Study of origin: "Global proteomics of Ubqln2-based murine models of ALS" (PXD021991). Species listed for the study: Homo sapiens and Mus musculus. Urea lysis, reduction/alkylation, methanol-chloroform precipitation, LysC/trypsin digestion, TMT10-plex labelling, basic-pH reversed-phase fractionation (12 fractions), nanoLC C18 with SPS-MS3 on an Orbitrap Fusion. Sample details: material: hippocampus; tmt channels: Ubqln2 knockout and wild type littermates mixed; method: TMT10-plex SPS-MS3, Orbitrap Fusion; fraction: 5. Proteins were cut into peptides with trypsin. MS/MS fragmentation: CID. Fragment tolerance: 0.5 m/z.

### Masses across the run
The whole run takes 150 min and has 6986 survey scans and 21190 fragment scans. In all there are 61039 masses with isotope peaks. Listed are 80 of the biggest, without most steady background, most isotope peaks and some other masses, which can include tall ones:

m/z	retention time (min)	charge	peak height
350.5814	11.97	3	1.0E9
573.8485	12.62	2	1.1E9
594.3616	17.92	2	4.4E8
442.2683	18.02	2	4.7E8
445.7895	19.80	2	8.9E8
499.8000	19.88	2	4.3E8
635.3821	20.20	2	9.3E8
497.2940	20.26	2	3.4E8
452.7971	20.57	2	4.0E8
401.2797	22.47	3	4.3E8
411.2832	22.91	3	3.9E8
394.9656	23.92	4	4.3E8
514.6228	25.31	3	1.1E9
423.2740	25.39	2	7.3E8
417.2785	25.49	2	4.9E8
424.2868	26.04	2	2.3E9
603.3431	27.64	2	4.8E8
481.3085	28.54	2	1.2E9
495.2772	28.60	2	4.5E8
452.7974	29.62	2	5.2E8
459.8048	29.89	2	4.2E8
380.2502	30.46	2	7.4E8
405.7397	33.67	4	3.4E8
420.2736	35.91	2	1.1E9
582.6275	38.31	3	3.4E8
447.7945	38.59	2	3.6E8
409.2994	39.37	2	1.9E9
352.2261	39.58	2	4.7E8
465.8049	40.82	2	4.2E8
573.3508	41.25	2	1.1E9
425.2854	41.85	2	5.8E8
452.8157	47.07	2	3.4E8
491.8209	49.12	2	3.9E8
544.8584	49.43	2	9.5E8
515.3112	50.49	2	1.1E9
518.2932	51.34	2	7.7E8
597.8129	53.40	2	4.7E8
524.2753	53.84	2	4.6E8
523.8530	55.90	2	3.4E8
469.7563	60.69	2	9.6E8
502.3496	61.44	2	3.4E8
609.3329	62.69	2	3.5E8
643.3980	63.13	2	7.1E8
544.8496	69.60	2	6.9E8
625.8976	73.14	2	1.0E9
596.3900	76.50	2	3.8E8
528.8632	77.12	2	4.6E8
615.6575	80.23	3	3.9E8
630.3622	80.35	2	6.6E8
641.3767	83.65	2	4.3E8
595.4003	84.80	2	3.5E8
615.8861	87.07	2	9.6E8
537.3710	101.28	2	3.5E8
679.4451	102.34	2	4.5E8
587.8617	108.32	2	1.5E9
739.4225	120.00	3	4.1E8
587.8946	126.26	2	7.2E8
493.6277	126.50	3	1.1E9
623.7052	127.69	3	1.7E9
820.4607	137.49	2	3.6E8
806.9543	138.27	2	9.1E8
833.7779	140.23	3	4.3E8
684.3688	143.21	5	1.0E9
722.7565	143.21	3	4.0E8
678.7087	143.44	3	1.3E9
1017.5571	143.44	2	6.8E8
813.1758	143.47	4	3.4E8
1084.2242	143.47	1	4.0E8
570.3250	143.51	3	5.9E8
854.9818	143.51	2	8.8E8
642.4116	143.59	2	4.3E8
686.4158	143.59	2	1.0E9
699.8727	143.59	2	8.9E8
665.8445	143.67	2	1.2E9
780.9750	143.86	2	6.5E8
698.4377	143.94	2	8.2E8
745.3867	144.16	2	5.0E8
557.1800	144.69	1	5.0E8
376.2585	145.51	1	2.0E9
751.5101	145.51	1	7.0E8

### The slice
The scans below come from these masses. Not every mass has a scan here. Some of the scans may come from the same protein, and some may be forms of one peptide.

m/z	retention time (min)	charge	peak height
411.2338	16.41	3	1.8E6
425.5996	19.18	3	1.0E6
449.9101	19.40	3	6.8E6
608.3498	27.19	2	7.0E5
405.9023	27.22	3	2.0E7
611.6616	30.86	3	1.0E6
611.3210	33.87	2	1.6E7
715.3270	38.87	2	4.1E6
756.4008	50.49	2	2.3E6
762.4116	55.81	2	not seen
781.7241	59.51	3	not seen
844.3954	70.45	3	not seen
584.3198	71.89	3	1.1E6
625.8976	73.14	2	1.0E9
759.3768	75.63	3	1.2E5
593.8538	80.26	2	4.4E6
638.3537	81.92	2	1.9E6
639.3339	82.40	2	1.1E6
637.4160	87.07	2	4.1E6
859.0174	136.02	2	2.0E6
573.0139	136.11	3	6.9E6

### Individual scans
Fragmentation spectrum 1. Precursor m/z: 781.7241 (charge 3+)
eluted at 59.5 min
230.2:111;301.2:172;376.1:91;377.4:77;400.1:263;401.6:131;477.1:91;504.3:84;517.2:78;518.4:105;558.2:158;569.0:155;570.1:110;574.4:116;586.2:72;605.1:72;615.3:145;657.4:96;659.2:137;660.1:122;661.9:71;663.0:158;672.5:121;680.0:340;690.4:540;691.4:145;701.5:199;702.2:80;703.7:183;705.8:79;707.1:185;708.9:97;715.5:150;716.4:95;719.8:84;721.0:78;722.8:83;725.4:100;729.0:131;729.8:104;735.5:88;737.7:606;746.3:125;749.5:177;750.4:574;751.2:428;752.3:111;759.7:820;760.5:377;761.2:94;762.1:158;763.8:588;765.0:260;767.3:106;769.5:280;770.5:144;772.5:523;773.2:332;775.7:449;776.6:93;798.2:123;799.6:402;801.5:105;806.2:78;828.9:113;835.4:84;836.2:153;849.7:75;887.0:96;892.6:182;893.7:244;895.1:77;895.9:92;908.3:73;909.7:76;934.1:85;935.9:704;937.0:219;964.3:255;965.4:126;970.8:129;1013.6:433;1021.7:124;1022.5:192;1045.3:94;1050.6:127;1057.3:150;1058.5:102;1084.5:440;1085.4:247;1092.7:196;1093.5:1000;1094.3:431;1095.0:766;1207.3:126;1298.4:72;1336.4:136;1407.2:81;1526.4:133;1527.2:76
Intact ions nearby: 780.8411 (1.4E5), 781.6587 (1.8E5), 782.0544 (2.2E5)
Best candidate: unassigned

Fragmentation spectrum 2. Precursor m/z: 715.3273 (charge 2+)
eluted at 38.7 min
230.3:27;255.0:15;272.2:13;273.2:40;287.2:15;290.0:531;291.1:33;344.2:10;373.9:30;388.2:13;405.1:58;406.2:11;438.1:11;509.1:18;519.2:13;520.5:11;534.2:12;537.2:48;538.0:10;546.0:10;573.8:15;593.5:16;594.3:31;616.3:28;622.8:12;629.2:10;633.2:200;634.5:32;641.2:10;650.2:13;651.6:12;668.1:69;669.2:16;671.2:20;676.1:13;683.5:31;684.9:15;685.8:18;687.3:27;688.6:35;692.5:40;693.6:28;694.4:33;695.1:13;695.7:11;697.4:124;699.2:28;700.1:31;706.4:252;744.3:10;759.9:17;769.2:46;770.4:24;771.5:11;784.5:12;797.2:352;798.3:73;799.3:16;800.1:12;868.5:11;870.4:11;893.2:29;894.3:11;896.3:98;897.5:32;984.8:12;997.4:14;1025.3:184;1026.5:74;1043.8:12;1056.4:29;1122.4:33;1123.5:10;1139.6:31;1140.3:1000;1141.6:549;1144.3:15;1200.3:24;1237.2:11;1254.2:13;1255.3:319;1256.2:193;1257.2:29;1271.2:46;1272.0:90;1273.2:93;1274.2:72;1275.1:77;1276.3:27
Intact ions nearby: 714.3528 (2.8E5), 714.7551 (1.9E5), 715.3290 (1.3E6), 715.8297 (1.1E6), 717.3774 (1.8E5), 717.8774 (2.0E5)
Best candidate: [TMT6plex]-GSYMEVEDN[Deamidated]R
How sure: 99%
Fragment assignments:
290.0 y2
405.1 y3
633.2 y5
893.2 y7
1056.4 y8
537.2 b3
668.1 b4
797.2 b5
896.3 b6
1025.3 b7
1140.3 b8
1255.3 b9
1122.4 b8-H2O
706.4 parent-H2O(2+)
406.2 y3 iso1
538.0 b3 iso1
669.2 b4 iso1
798.3 b5 iso1
894.3 y7 iso1
897.5 b6 iso1
1123.5 b8-H2O iso1
1256.2 b9 iso1

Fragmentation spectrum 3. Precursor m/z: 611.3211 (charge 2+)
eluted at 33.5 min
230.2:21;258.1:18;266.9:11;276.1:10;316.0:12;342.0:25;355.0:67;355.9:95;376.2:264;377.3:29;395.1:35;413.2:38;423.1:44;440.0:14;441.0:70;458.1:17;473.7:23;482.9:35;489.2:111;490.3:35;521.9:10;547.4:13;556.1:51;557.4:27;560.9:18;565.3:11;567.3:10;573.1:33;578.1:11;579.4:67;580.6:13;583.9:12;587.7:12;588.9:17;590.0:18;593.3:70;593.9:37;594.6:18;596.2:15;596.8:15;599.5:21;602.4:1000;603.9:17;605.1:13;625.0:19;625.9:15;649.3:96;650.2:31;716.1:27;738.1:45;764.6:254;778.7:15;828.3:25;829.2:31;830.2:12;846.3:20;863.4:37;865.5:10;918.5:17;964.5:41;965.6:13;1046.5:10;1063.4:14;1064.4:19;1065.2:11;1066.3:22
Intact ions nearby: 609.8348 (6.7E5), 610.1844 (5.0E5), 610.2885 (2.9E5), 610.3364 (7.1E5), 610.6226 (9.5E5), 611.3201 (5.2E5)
Best candidate: QETVDC[Carbamidomethyl]LK[TMT6plex]
How sure: 99%
Fragment assignments:
376.2 y1
489.2 y2
649.3 y3
764.6 y4
863.4 y5
964.5 y6
482.9 y6(2+)
573.1 b5
846.3 b7
342.0 b3-NH3
441.0 b4-NH3
556.1 b5-NH3
716.1 b6-NH3
828.3 b7-H2O
829.2 b7-NH3
230.2 a2
602.4 parent-H2O(2+)
377.3 y1 iso1
490.3 y2 iso1
650.2 y3 iso1
830.2 b7-NH3 iso1
965.6 y6 iso1

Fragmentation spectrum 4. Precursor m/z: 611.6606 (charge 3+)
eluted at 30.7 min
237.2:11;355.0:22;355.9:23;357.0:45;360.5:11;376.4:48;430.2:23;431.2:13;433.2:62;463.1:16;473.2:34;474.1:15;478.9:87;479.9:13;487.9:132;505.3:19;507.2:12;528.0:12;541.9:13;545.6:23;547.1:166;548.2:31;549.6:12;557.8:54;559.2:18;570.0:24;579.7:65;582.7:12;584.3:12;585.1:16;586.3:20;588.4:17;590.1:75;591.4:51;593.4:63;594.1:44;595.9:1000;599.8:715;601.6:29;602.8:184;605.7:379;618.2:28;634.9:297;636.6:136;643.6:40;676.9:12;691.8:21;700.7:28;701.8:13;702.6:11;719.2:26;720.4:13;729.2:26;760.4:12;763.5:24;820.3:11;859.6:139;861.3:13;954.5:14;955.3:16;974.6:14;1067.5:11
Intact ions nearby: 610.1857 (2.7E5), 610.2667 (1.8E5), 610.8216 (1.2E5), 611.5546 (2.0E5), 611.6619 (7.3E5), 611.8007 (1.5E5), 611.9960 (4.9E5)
Best candidate: [TMT6plex]-AVQC[Carbamidomethyl]GNPGTTANGK[TMT6plex]
How sure: 99%
Fragment assignments:
376.4 y1
433.2 y2
547.1 y3
618.2 y4
719.2 y5
487.9 y8(2+)
557.8 b9(2+)
700.7 b12(2+)
729.2 b13(2+)
634.9 b11-H2O(2+)
691.8 b12-H2O(2+)
478.9 b7(2+) or y8-H2O(2+)
605.7 parent-H2O(3+)
548.2 y3 iso1

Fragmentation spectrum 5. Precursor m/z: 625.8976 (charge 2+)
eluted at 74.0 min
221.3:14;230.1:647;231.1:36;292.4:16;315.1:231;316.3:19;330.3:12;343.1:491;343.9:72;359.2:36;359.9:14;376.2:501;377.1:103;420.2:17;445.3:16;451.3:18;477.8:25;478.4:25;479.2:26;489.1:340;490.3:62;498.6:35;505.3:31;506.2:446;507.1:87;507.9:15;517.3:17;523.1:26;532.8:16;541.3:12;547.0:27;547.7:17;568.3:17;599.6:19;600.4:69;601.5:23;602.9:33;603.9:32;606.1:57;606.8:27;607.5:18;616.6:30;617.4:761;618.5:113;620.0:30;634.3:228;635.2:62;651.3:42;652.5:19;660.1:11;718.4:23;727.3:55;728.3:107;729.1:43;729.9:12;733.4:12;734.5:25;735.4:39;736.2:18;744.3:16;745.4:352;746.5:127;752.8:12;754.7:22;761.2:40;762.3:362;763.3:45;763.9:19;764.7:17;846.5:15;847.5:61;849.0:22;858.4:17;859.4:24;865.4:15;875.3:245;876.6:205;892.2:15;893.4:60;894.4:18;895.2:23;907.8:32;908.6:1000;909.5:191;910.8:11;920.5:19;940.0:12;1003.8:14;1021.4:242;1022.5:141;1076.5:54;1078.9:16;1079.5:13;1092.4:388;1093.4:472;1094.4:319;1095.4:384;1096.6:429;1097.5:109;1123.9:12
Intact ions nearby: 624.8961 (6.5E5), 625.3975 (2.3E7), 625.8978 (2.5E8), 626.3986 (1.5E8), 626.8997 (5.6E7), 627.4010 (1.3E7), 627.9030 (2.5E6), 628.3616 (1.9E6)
Best candidate: [TMT6plex]-LYGAQIK[TMT6plex]
How sure: 60%
Fragment assignments:
376.2 y1
489.1 y2
745.4 y5
908.6 y6
343.1 b1
506.2 b2
634.3 b4
762.3 b5
875.3 b6
359.2 y1-NH3
727.3 y5-H2O
728.3 y5-NH3
315.1 a1
847.5 a6
377.1 y1 iso1
490.3 y2 iso1
507.1 b2 iso1
635.2 b4 iso1
729.1 y5-NH3 iso1
746.5 y5 iso1
763.3 b5 iso1
909.5 y6 iso1

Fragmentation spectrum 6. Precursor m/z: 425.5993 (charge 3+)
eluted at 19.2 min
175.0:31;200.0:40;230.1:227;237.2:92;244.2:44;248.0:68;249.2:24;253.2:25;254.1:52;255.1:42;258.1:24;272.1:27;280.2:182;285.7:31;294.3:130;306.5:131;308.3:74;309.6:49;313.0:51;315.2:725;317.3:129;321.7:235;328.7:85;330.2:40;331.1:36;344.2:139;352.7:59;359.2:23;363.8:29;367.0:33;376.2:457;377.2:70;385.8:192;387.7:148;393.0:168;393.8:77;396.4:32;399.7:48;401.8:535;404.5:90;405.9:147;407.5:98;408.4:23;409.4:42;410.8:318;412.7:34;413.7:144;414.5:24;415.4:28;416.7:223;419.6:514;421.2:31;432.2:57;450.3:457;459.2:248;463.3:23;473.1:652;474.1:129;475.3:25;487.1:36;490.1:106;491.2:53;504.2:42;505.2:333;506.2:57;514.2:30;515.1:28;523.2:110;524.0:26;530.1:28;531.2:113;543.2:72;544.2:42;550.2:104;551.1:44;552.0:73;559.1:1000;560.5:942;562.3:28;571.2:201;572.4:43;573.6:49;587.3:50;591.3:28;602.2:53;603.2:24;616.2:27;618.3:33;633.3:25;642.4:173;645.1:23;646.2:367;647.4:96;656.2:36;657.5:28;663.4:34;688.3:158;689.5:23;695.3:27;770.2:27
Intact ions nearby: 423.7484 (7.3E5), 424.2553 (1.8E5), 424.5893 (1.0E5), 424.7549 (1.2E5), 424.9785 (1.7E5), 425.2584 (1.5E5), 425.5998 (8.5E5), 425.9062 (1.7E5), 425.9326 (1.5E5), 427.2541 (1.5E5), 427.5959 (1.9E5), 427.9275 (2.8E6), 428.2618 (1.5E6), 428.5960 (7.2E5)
Best candidate: [TMT6plex]-SRSLPEK[TMT6plex]
How sure: 35%
Alternative assignments: [TMT6plex]-TTVDRPK[TMT6plex] (25%)
Fragment assignments, assuming the first:
376.2 y1
505.2 y2
401.8 y5(2+)
473.1 b2
237.2 b2(2+)
385.8 b5(2+)
450.3 b6(2+)
419.6 parent-H2O(3+)
377.2 y1 iso1
474.1 b2 iso1
506.2 y2 iso1

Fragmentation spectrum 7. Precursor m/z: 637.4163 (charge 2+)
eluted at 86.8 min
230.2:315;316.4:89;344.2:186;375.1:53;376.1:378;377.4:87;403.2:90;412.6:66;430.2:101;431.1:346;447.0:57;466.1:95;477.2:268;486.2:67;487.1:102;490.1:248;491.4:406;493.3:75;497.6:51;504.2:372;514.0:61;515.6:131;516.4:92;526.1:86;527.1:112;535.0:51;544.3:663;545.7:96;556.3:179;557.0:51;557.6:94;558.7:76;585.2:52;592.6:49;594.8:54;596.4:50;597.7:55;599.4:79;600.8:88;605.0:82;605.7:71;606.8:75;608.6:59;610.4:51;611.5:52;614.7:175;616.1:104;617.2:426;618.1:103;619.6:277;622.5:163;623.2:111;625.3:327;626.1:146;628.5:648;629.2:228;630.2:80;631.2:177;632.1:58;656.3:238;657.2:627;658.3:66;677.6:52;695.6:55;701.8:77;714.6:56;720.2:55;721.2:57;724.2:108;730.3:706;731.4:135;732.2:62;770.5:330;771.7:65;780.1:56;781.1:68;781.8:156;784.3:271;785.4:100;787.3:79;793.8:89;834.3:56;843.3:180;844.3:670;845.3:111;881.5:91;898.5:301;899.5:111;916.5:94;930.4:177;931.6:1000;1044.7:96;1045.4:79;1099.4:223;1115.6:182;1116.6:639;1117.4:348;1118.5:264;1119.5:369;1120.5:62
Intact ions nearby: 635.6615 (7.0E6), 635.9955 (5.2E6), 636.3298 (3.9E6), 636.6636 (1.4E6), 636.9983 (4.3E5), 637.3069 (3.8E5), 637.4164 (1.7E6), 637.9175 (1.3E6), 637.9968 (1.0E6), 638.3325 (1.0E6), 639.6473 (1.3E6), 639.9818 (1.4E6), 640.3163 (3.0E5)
Best candidate: [TMT6plex]-NSILLQK[TMT6plex]
How sure: 99%
Fragment assignments:
376.1 y1
504.2 y2
617.2 y3
730.3 y4
843.3 y5
930.4 y6
344.2 b1
431.1 b2
544.3 b3
657.2 b4
770.5 b5
898.5 b6
486.2 y2-H2O
487.1 y2-NH3
599.4 y3-H2O
526.1 b3-H2O
527.1 b3-NH3
881.5 b6-NH3
403.2 a2
628.5 parent-H2O(2+)
618.1 y3 iso1
658.3 b4 iso1
731.4 y4 iso1
899.5 b6 iso1

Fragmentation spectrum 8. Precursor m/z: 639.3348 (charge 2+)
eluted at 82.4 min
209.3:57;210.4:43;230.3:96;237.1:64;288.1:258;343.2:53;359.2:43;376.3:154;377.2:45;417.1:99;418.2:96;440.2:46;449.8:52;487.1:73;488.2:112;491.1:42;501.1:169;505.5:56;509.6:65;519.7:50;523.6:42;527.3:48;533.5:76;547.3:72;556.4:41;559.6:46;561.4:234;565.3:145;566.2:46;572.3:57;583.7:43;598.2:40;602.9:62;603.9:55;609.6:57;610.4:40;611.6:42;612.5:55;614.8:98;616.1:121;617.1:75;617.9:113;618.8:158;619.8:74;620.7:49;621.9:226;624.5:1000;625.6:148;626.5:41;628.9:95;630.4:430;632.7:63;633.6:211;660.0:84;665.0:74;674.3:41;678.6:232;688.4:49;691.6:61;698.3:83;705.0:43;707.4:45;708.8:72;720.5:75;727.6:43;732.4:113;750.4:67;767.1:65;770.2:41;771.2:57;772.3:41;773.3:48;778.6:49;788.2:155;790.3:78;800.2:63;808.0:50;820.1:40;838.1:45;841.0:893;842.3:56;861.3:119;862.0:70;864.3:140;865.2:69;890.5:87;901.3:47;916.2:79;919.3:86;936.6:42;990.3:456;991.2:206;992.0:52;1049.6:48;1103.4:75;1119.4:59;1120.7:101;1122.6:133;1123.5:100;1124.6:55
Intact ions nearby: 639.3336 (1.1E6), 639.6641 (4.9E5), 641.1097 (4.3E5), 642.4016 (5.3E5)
Best candidate: [TMT6plex]-EEMLEEIR
How sure: 90%
Fragment assignments:
288.1 y2
417.1 y3
790.3 y6
919.3 y7
359.2 b1
488.2 b2
732.4 b4
861.3 b5
990.3 b6
1103.4 b7
773.3 y6-NH3
901.3 y7-H2O
630.4 parent-H2O(2+)
991.2 b6 iso1

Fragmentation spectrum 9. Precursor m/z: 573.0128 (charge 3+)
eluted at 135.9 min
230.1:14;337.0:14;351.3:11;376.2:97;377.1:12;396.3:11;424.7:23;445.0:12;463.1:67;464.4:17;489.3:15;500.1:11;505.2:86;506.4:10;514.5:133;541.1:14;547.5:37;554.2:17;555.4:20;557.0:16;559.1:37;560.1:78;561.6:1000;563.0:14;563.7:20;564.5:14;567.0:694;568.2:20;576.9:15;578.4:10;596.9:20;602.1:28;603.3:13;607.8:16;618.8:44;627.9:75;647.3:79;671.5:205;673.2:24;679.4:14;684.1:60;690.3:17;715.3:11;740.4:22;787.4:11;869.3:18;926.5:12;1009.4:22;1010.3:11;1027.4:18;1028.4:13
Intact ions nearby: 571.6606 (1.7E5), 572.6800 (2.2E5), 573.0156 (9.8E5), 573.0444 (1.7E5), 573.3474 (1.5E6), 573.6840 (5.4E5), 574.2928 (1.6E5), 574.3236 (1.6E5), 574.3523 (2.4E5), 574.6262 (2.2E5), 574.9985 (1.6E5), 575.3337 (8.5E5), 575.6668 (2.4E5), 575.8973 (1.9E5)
Best candidate: [TMT6plex]-LQGVLEGTLNSK[TMT6plex]
How sure: 99%
Fragment assignments:
376.2 y1
463.1 y2
424.7 y6(2+)
740.4 b5
514.5 b8(2+)
627.9 b10(2+)
671.5 b11(2+)
559.1 y3-H2O
560.1 y3-NH3
673.2 y4-NH3
1009.4 b8-H2O
505.2 b8-H2O(2+)
561.6 b9-H2O(2+)
618.8 b10-H2O(2+)
567.0 parent-H2O(3+)
377.1 y1 iso1
1010.3 b8-H2O iso1

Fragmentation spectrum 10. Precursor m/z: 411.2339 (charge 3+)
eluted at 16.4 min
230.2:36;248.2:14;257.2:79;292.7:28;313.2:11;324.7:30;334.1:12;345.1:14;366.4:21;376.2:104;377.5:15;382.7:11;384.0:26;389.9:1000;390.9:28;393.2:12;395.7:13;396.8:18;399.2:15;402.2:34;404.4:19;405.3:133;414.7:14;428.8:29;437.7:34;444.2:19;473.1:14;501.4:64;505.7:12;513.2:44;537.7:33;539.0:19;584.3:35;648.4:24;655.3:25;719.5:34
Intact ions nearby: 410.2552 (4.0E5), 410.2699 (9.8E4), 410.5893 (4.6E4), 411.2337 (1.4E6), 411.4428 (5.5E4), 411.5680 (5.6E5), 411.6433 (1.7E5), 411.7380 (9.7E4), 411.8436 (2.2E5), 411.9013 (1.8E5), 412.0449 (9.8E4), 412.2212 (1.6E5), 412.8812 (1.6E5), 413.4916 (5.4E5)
Best candidate: [TMT6plex]-DGVM[Oxidation]AHK[TMT6plex]
How sure: 99%
Fragment assignments:
376.2 y1
513.2 y2
257.2 y2(2+)
584.3 y3
292.7 y3(2+)
366.4 y4(2+)
402.2 b2
501.4 b3
648.4 b4
324.7 b4(2+)
719.5 b5
428.8 b6(2+)
405.3 parent-H2O(3+)

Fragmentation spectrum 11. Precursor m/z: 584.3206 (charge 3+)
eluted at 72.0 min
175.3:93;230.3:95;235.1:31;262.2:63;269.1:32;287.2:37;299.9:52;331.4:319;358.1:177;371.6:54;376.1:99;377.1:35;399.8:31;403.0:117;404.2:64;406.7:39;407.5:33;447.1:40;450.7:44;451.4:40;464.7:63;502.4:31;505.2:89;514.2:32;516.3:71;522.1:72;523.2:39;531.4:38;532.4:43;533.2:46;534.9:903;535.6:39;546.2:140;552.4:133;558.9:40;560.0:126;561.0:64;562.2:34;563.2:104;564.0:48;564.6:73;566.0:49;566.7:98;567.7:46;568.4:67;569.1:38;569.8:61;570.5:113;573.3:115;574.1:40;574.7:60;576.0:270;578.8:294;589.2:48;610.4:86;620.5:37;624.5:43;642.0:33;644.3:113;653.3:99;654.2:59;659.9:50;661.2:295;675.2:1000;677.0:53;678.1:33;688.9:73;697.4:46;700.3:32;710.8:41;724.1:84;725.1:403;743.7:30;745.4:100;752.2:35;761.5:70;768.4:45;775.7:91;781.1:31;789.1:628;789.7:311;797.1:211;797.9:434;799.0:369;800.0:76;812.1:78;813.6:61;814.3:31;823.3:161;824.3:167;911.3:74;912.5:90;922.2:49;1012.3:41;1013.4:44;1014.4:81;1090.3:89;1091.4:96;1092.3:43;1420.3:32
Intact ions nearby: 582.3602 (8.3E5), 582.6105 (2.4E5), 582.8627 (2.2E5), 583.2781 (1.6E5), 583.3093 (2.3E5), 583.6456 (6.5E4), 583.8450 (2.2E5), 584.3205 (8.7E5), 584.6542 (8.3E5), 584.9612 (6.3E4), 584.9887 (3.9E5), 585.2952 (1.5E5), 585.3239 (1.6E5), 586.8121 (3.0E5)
Best candidate: [TMT6plex]-QFRPAVYAGEVER
How sure: 99%
Fragment assignments:
403.0 y3
589.2 y5
823.3 y7
1090.3 y10
697.4 y12(2+)
358.1 b1
505.2 b2
661.2 b3
331.4 b3(2+)
464.7 b6(2+)
1091.4 b7
610.4 b9(2+)
675.2 b10(2+)
724.1 b11(2+)
789.1 b12(2+)
514.2 y4-H2O
644.3 b3-NH3
546.2 b7(2+) or y10(2+)
573.3 b8-NH3(2+) or b8-H2O(2+)
1092.3 b7 iso1

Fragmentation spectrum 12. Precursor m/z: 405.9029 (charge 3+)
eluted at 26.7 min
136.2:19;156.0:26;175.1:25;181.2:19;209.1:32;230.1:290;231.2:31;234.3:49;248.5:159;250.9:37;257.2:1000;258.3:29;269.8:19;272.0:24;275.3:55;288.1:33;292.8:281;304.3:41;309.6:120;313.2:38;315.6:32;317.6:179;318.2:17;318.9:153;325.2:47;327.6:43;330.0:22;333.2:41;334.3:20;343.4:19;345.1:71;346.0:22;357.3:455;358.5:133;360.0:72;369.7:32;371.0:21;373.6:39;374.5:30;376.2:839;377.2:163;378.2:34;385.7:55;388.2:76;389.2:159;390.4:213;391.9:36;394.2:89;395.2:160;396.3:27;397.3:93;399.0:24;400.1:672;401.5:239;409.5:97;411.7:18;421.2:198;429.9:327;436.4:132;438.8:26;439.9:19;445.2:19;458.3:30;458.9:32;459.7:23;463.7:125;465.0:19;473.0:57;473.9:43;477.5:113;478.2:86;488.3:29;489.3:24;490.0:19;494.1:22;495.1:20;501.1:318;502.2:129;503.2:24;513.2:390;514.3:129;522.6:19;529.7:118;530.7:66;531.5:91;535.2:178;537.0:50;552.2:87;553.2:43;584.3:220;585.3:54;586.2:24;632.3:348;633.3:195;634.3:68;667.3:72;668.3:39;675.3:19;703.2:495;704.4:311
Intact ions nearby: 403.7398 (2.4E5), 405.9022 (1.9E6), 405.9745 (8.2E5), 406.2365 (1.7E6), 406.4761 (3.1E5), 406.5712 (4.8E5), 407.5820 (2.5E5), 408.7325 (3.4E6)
Against scan 10, this peptide measures about 15.99 Da lighter. Shared peaks include that scan's b3, y1, y2, y2(2+), y3 and y3(2+). Shifted by that mass: that scan's b4 to 632.3, b5 to 703.2.
Best candidate: [TMT6plex]-DGVMAHK[TMT6plex]
How sure: 90%
Fragment assignments:
376.2 y1
513.2 y2
257.2 y2(2+)
584.3 y3
292.8 y3(2+)
436.4 y6(2+)
345.1 b1
501.1 b3
632.3 b4
703.2 b5
400.1 parent-H2O(3+)
377.2 y1 iso1
502.2 b3 iso1
514.3 y2 iso1
585.3 y3 iso1

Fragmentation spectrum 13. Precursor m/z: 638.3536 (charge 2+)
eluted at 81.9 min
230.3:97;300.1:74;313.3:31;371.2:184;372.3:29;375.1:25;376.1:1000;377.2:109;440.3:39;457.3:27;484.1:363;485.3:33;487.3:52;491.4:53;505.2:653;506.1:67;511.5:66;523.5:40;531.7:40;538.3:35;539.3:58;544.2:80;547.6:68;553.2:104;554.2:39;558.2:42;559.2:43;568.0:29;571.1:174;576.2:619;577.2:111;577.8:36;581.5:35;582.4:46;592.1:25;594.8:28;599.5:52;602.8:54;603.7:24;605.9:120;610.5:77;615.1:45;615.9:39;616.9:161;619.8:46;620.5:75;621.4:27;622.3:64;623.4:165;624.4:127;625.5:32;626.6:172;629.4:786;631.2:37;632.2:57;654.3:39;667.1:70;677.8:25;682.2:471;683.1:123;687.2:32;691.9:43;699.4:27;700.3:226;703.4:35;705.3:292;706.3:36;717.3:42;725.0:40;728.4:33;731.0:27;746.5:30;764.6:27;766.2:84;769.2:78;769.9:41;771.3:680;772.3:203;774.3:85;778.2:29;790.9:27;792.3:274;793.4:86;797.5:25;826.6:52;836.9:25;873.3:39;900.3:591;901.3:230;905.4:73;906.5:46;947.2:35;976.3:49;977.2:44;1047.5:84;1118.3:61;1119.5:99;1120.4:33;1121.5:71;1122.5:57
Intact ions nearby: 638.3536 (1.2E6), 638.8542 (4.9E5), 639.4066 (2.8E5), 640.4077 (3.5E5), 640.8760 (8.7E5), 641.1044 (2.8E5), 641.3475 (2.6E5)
Best candidate: [Acetyl]-ASVALSEAEK[TMT6plex]
How sure: 99%
Fragment assignments:
376.1 y1
505.2 y2
576.2 y3
705.3 y4
792.3 y5
905.4 y6
300.1 b3
371.2 b4
484.1 b5
571.1 b6
700.3 b7
771.3 b8
900.3 b9
558.2 y3-H2O
559.2 y3-NH3
774.3 y5-H2O
553.2 b6-H2O
682.2 b7-H2O
629.4 parent-H2O(2+)
372.3 b4 iso1
377.2 y1 iso1
485.3 b5 iso1
506.1 y2 iso1
554.2 b6-H2O iso1
577.2 y3 iso1
683.1 b7-H2O iso1
706.3 y4 iso1
772.3 b8 iso1
793.4 y5 iso1
901.3 b9 iso1
906.5 y6 iso1

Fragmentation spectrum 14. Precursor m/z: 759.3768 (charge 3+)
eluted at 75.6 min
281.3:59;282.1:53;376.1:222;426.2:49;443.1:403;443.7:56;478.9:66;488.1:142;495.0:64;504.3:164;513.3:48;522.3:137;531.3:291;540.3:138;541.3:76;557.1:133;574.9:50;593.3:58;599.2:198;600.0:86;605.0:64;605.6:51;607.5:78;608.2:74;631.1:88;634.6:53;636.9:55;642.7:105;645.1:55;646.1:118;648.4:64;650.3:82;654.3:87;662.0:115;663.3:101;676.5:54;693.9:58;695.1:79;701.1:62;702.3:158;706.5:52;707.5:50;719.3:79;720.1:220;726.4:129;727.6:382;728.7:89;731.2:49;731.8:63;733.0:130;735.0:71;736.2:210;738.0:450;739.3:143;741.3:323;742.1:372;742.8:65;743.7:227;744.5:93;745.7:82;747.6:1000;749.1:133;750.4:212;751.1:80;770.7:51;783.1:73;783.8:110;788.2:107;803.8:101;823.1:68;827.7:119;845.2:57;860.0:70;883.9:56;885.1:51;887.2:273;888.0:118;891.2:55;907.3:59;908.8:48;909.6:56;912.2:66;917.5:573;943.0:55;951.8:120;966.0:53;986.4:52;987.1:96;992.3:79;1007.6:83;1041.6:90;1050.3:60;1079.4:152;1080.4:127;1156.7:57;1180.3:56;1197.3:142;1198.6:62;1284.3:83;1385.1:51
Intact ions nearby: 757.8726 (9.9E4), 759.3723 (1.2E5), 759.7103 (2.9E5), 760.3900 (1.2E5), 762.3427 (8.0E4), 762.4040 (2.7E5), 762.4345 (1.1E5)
Best candidate: [TMT6plex]-SYLGPGSTSPLDNSNNPNGR
How sure: 90%
Fragment assignments:
443.1 y4
557.1 y5
987.1 y9
1197.3 y11
599.2 y11(2+)
1284.3 y12
642.7 y12(2+)
593.3 b3
650.3 b4
747.6 b5
891.2 b7
992.3 b8
1079.4 b9
803.8 b14(2+)
917.5 b16(2+)
966.0 b17(2+)
1080.4 b9 iso1

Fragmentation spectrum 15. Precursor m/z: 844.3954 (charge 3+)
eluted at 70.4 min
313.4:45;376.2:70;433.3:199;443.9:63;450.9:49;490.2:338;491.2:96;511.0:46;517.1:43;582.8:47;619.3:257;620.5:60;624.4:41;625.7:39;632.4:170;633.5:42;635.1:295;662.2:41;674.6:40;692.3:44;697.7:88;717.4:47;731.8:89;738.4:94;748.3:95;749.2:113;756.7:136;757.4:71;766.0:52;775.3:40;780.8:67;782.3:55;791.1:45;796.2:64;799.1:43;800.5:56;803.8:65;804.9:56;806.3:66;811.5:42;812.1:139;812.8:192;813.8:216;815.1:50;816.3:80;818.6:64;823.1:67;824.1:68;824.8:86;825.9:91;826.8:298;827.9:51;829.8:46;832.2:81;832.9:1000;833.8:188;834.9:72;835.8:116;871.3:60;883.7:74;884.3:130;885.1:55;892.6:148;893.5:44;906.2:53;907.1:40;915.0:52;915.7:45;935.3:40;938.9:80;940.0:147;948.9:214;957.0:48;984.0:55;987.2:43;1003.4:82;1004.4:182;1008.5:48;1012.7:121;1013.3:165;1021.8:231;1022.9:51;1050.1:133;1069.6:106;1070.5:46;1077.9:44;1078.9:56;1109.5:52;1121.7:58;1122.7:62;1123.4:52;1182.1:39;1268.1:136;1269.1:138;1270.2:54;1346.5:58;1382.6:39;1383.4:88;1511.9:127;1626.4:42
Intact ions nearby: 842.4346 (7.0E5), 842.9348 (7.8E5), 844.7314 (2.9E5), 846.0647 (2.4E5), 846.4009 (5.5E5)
Best candidate: [TMT6plex]-SAQNFDDNFNENGTEEGGK[TMT6plex]
How sure: 99%
Fragment assignments:
376.2 y1
433.3 y2
490.2 y3
619.3 y4
748.3 y5
632.4 y10(2+)
1008.5 y16(2+)
1121.7 b8
635.1 b9(2+)
1382.6 b10
756.7 b11(2+)
813.8 b12(2+)
957.0 b15(2+)
1021.8 b16(2+)
1050.1 b17(2+)
1003.4 y8-NH3
832.9 b13-H2O(2+)
1069.6 b18-H2O(2+)
892.6 b14(2+) or b6
491.2 y3 iso1

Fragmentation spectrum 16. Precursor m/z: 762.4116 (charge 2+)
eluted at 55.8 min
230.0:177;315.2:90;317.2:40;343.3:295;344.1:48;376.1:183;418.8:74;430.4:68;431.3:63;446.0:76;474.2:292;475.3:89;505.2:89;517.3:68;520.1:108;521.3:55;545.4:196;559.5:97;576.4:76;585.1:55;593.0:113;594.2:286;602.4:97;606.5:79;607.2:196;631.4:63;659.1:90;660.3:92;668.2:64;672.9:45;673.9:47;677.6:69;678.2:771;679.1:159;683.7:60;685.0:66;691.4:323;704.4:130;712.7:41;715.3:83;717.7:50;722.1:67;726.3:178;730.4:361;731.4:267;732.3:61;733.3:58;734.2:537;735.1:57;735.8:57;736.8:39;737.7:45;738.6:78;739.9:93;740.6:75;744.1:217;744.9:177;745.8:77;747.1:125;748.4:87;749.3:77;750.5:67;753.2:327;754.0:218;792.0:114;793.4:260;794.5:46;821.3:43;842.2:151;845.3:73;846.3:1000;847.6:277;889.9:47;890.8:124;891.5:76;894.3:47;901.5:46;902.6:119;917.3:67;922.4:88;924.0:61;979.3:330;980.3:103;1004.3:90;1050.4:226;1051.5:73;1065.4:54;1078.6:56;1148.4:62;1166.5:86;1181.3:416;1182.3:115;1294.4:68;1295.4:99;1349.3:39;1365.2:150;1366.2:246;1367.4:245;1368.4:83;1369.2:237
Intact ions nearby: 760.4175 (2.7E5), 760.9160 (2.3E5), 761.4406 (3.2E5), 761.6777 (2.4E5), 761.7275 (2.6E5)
Best candidate: [TMT6plex]-LMAGEDASGSK[TMT6plex]
How sure: 99%
Fragment assignments:
376.1 y1
520.1 y3
607.2 y4
678.2 y5
793.4 y6
922.4 y7
979.3 y8
1050.4 y9
1181.3 y10
343.3 b1
474.2 b2
545.4 b3
602.4 b4
846.3 b6
917.3 b7
1004.3 b8
1148.4 b10
660.3 y5-H2O
315.2 a1
517.3 a3
753.2 parent-H2O(2+)
475.3 b2 iso1
679.1 y5 iso1
794.5 y6 iso1
980.3 y8 iso1
1051.5 y9 iso1
1182.3 y10 iso1

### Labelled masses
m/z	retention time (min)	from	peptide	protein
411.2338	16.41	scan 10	[TMT6plex]-DGVM[Oxidation]AHK[TMT6plex]	Usp9x (or a close relative)
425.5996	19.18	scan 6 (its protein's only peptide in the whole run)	[TMT6plex]-SRSLPEK[TMT6plex] (only a guess)	BFSP1, if the peptide is right (rests on one peptide)
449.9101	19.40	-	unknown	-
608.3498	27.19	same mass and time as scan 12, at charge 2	[TMT6plex]-DGVMAHK[TMT6plex]	Usp9x (or a close relative)
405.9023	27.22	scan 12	[TMT6plex]-DGVMAHK[TMT6plex]	Usp9x (or a close relative)
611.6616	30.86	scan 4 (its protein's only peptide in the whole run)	[TMT6plex]-AVQC[Carbamidomethyl]GNPGTTANGK[TMT6plex]	Csmd3 (rests on one peptide)
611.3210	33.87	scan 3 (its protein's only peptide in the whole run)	QETVDC[Carbamidomethyl]LK[TMT6plex]	Camk2a (or a close relative) (rests on one peptide)
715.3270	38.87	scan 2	[TMT6plex]-GSYMEVEDN[Deamidated]R	Aqp4
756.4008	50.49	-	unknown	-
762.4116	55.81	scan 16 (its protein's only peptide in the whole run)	[TMT6plex]-LMAGEDASGSK[TMT6plex]	Zfyve21 (rests on one peptide)
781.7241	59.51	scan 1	unknown	-
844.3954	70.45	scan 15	[TMT6plex]-SAQNFDDNFNENGTEEGGK[TMT6plex]	Dnajc21
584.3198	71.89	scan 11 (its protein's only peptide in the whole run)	[TMT6plex]-QFRPAVYAGEVER	Nudt14 (rests on one peptide)
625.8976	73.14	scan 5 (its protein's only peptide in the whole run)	[TMT6plex]-LYGAQIK[TMT6plex] (uncertain)	Cibar2, if the peptide is right (rests on one peptide)
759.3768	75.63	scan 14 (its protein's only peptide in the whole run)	[TMT6plex]-SYLGPGSTSPLDNSNNPNGR	Slc6a17 (rests on one peptide)
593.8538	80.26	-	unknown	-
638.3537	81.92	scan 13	[Acetyl]-ASVALSEAEK[TMT6plex]	Exosc7
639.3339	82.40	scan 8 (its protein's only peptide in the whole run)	[TMT6plex]-EEMLEEIR	Lrrfip1 (or a close relative) (rests on one peptide)
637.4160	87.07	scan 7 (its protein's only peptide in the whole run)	[TMT6plex]-NSILLQK[TMT6plex]	Hcn1 (rests on one peptide)
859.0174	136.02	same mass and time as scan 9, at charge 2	[TMT6plex]-LQGVLEGTLNSK[TMT6plex]	Cadps2
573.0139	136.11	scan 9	[TMT6plex]-LQGVLEGTLNSK[TMT6plex]	Cadps2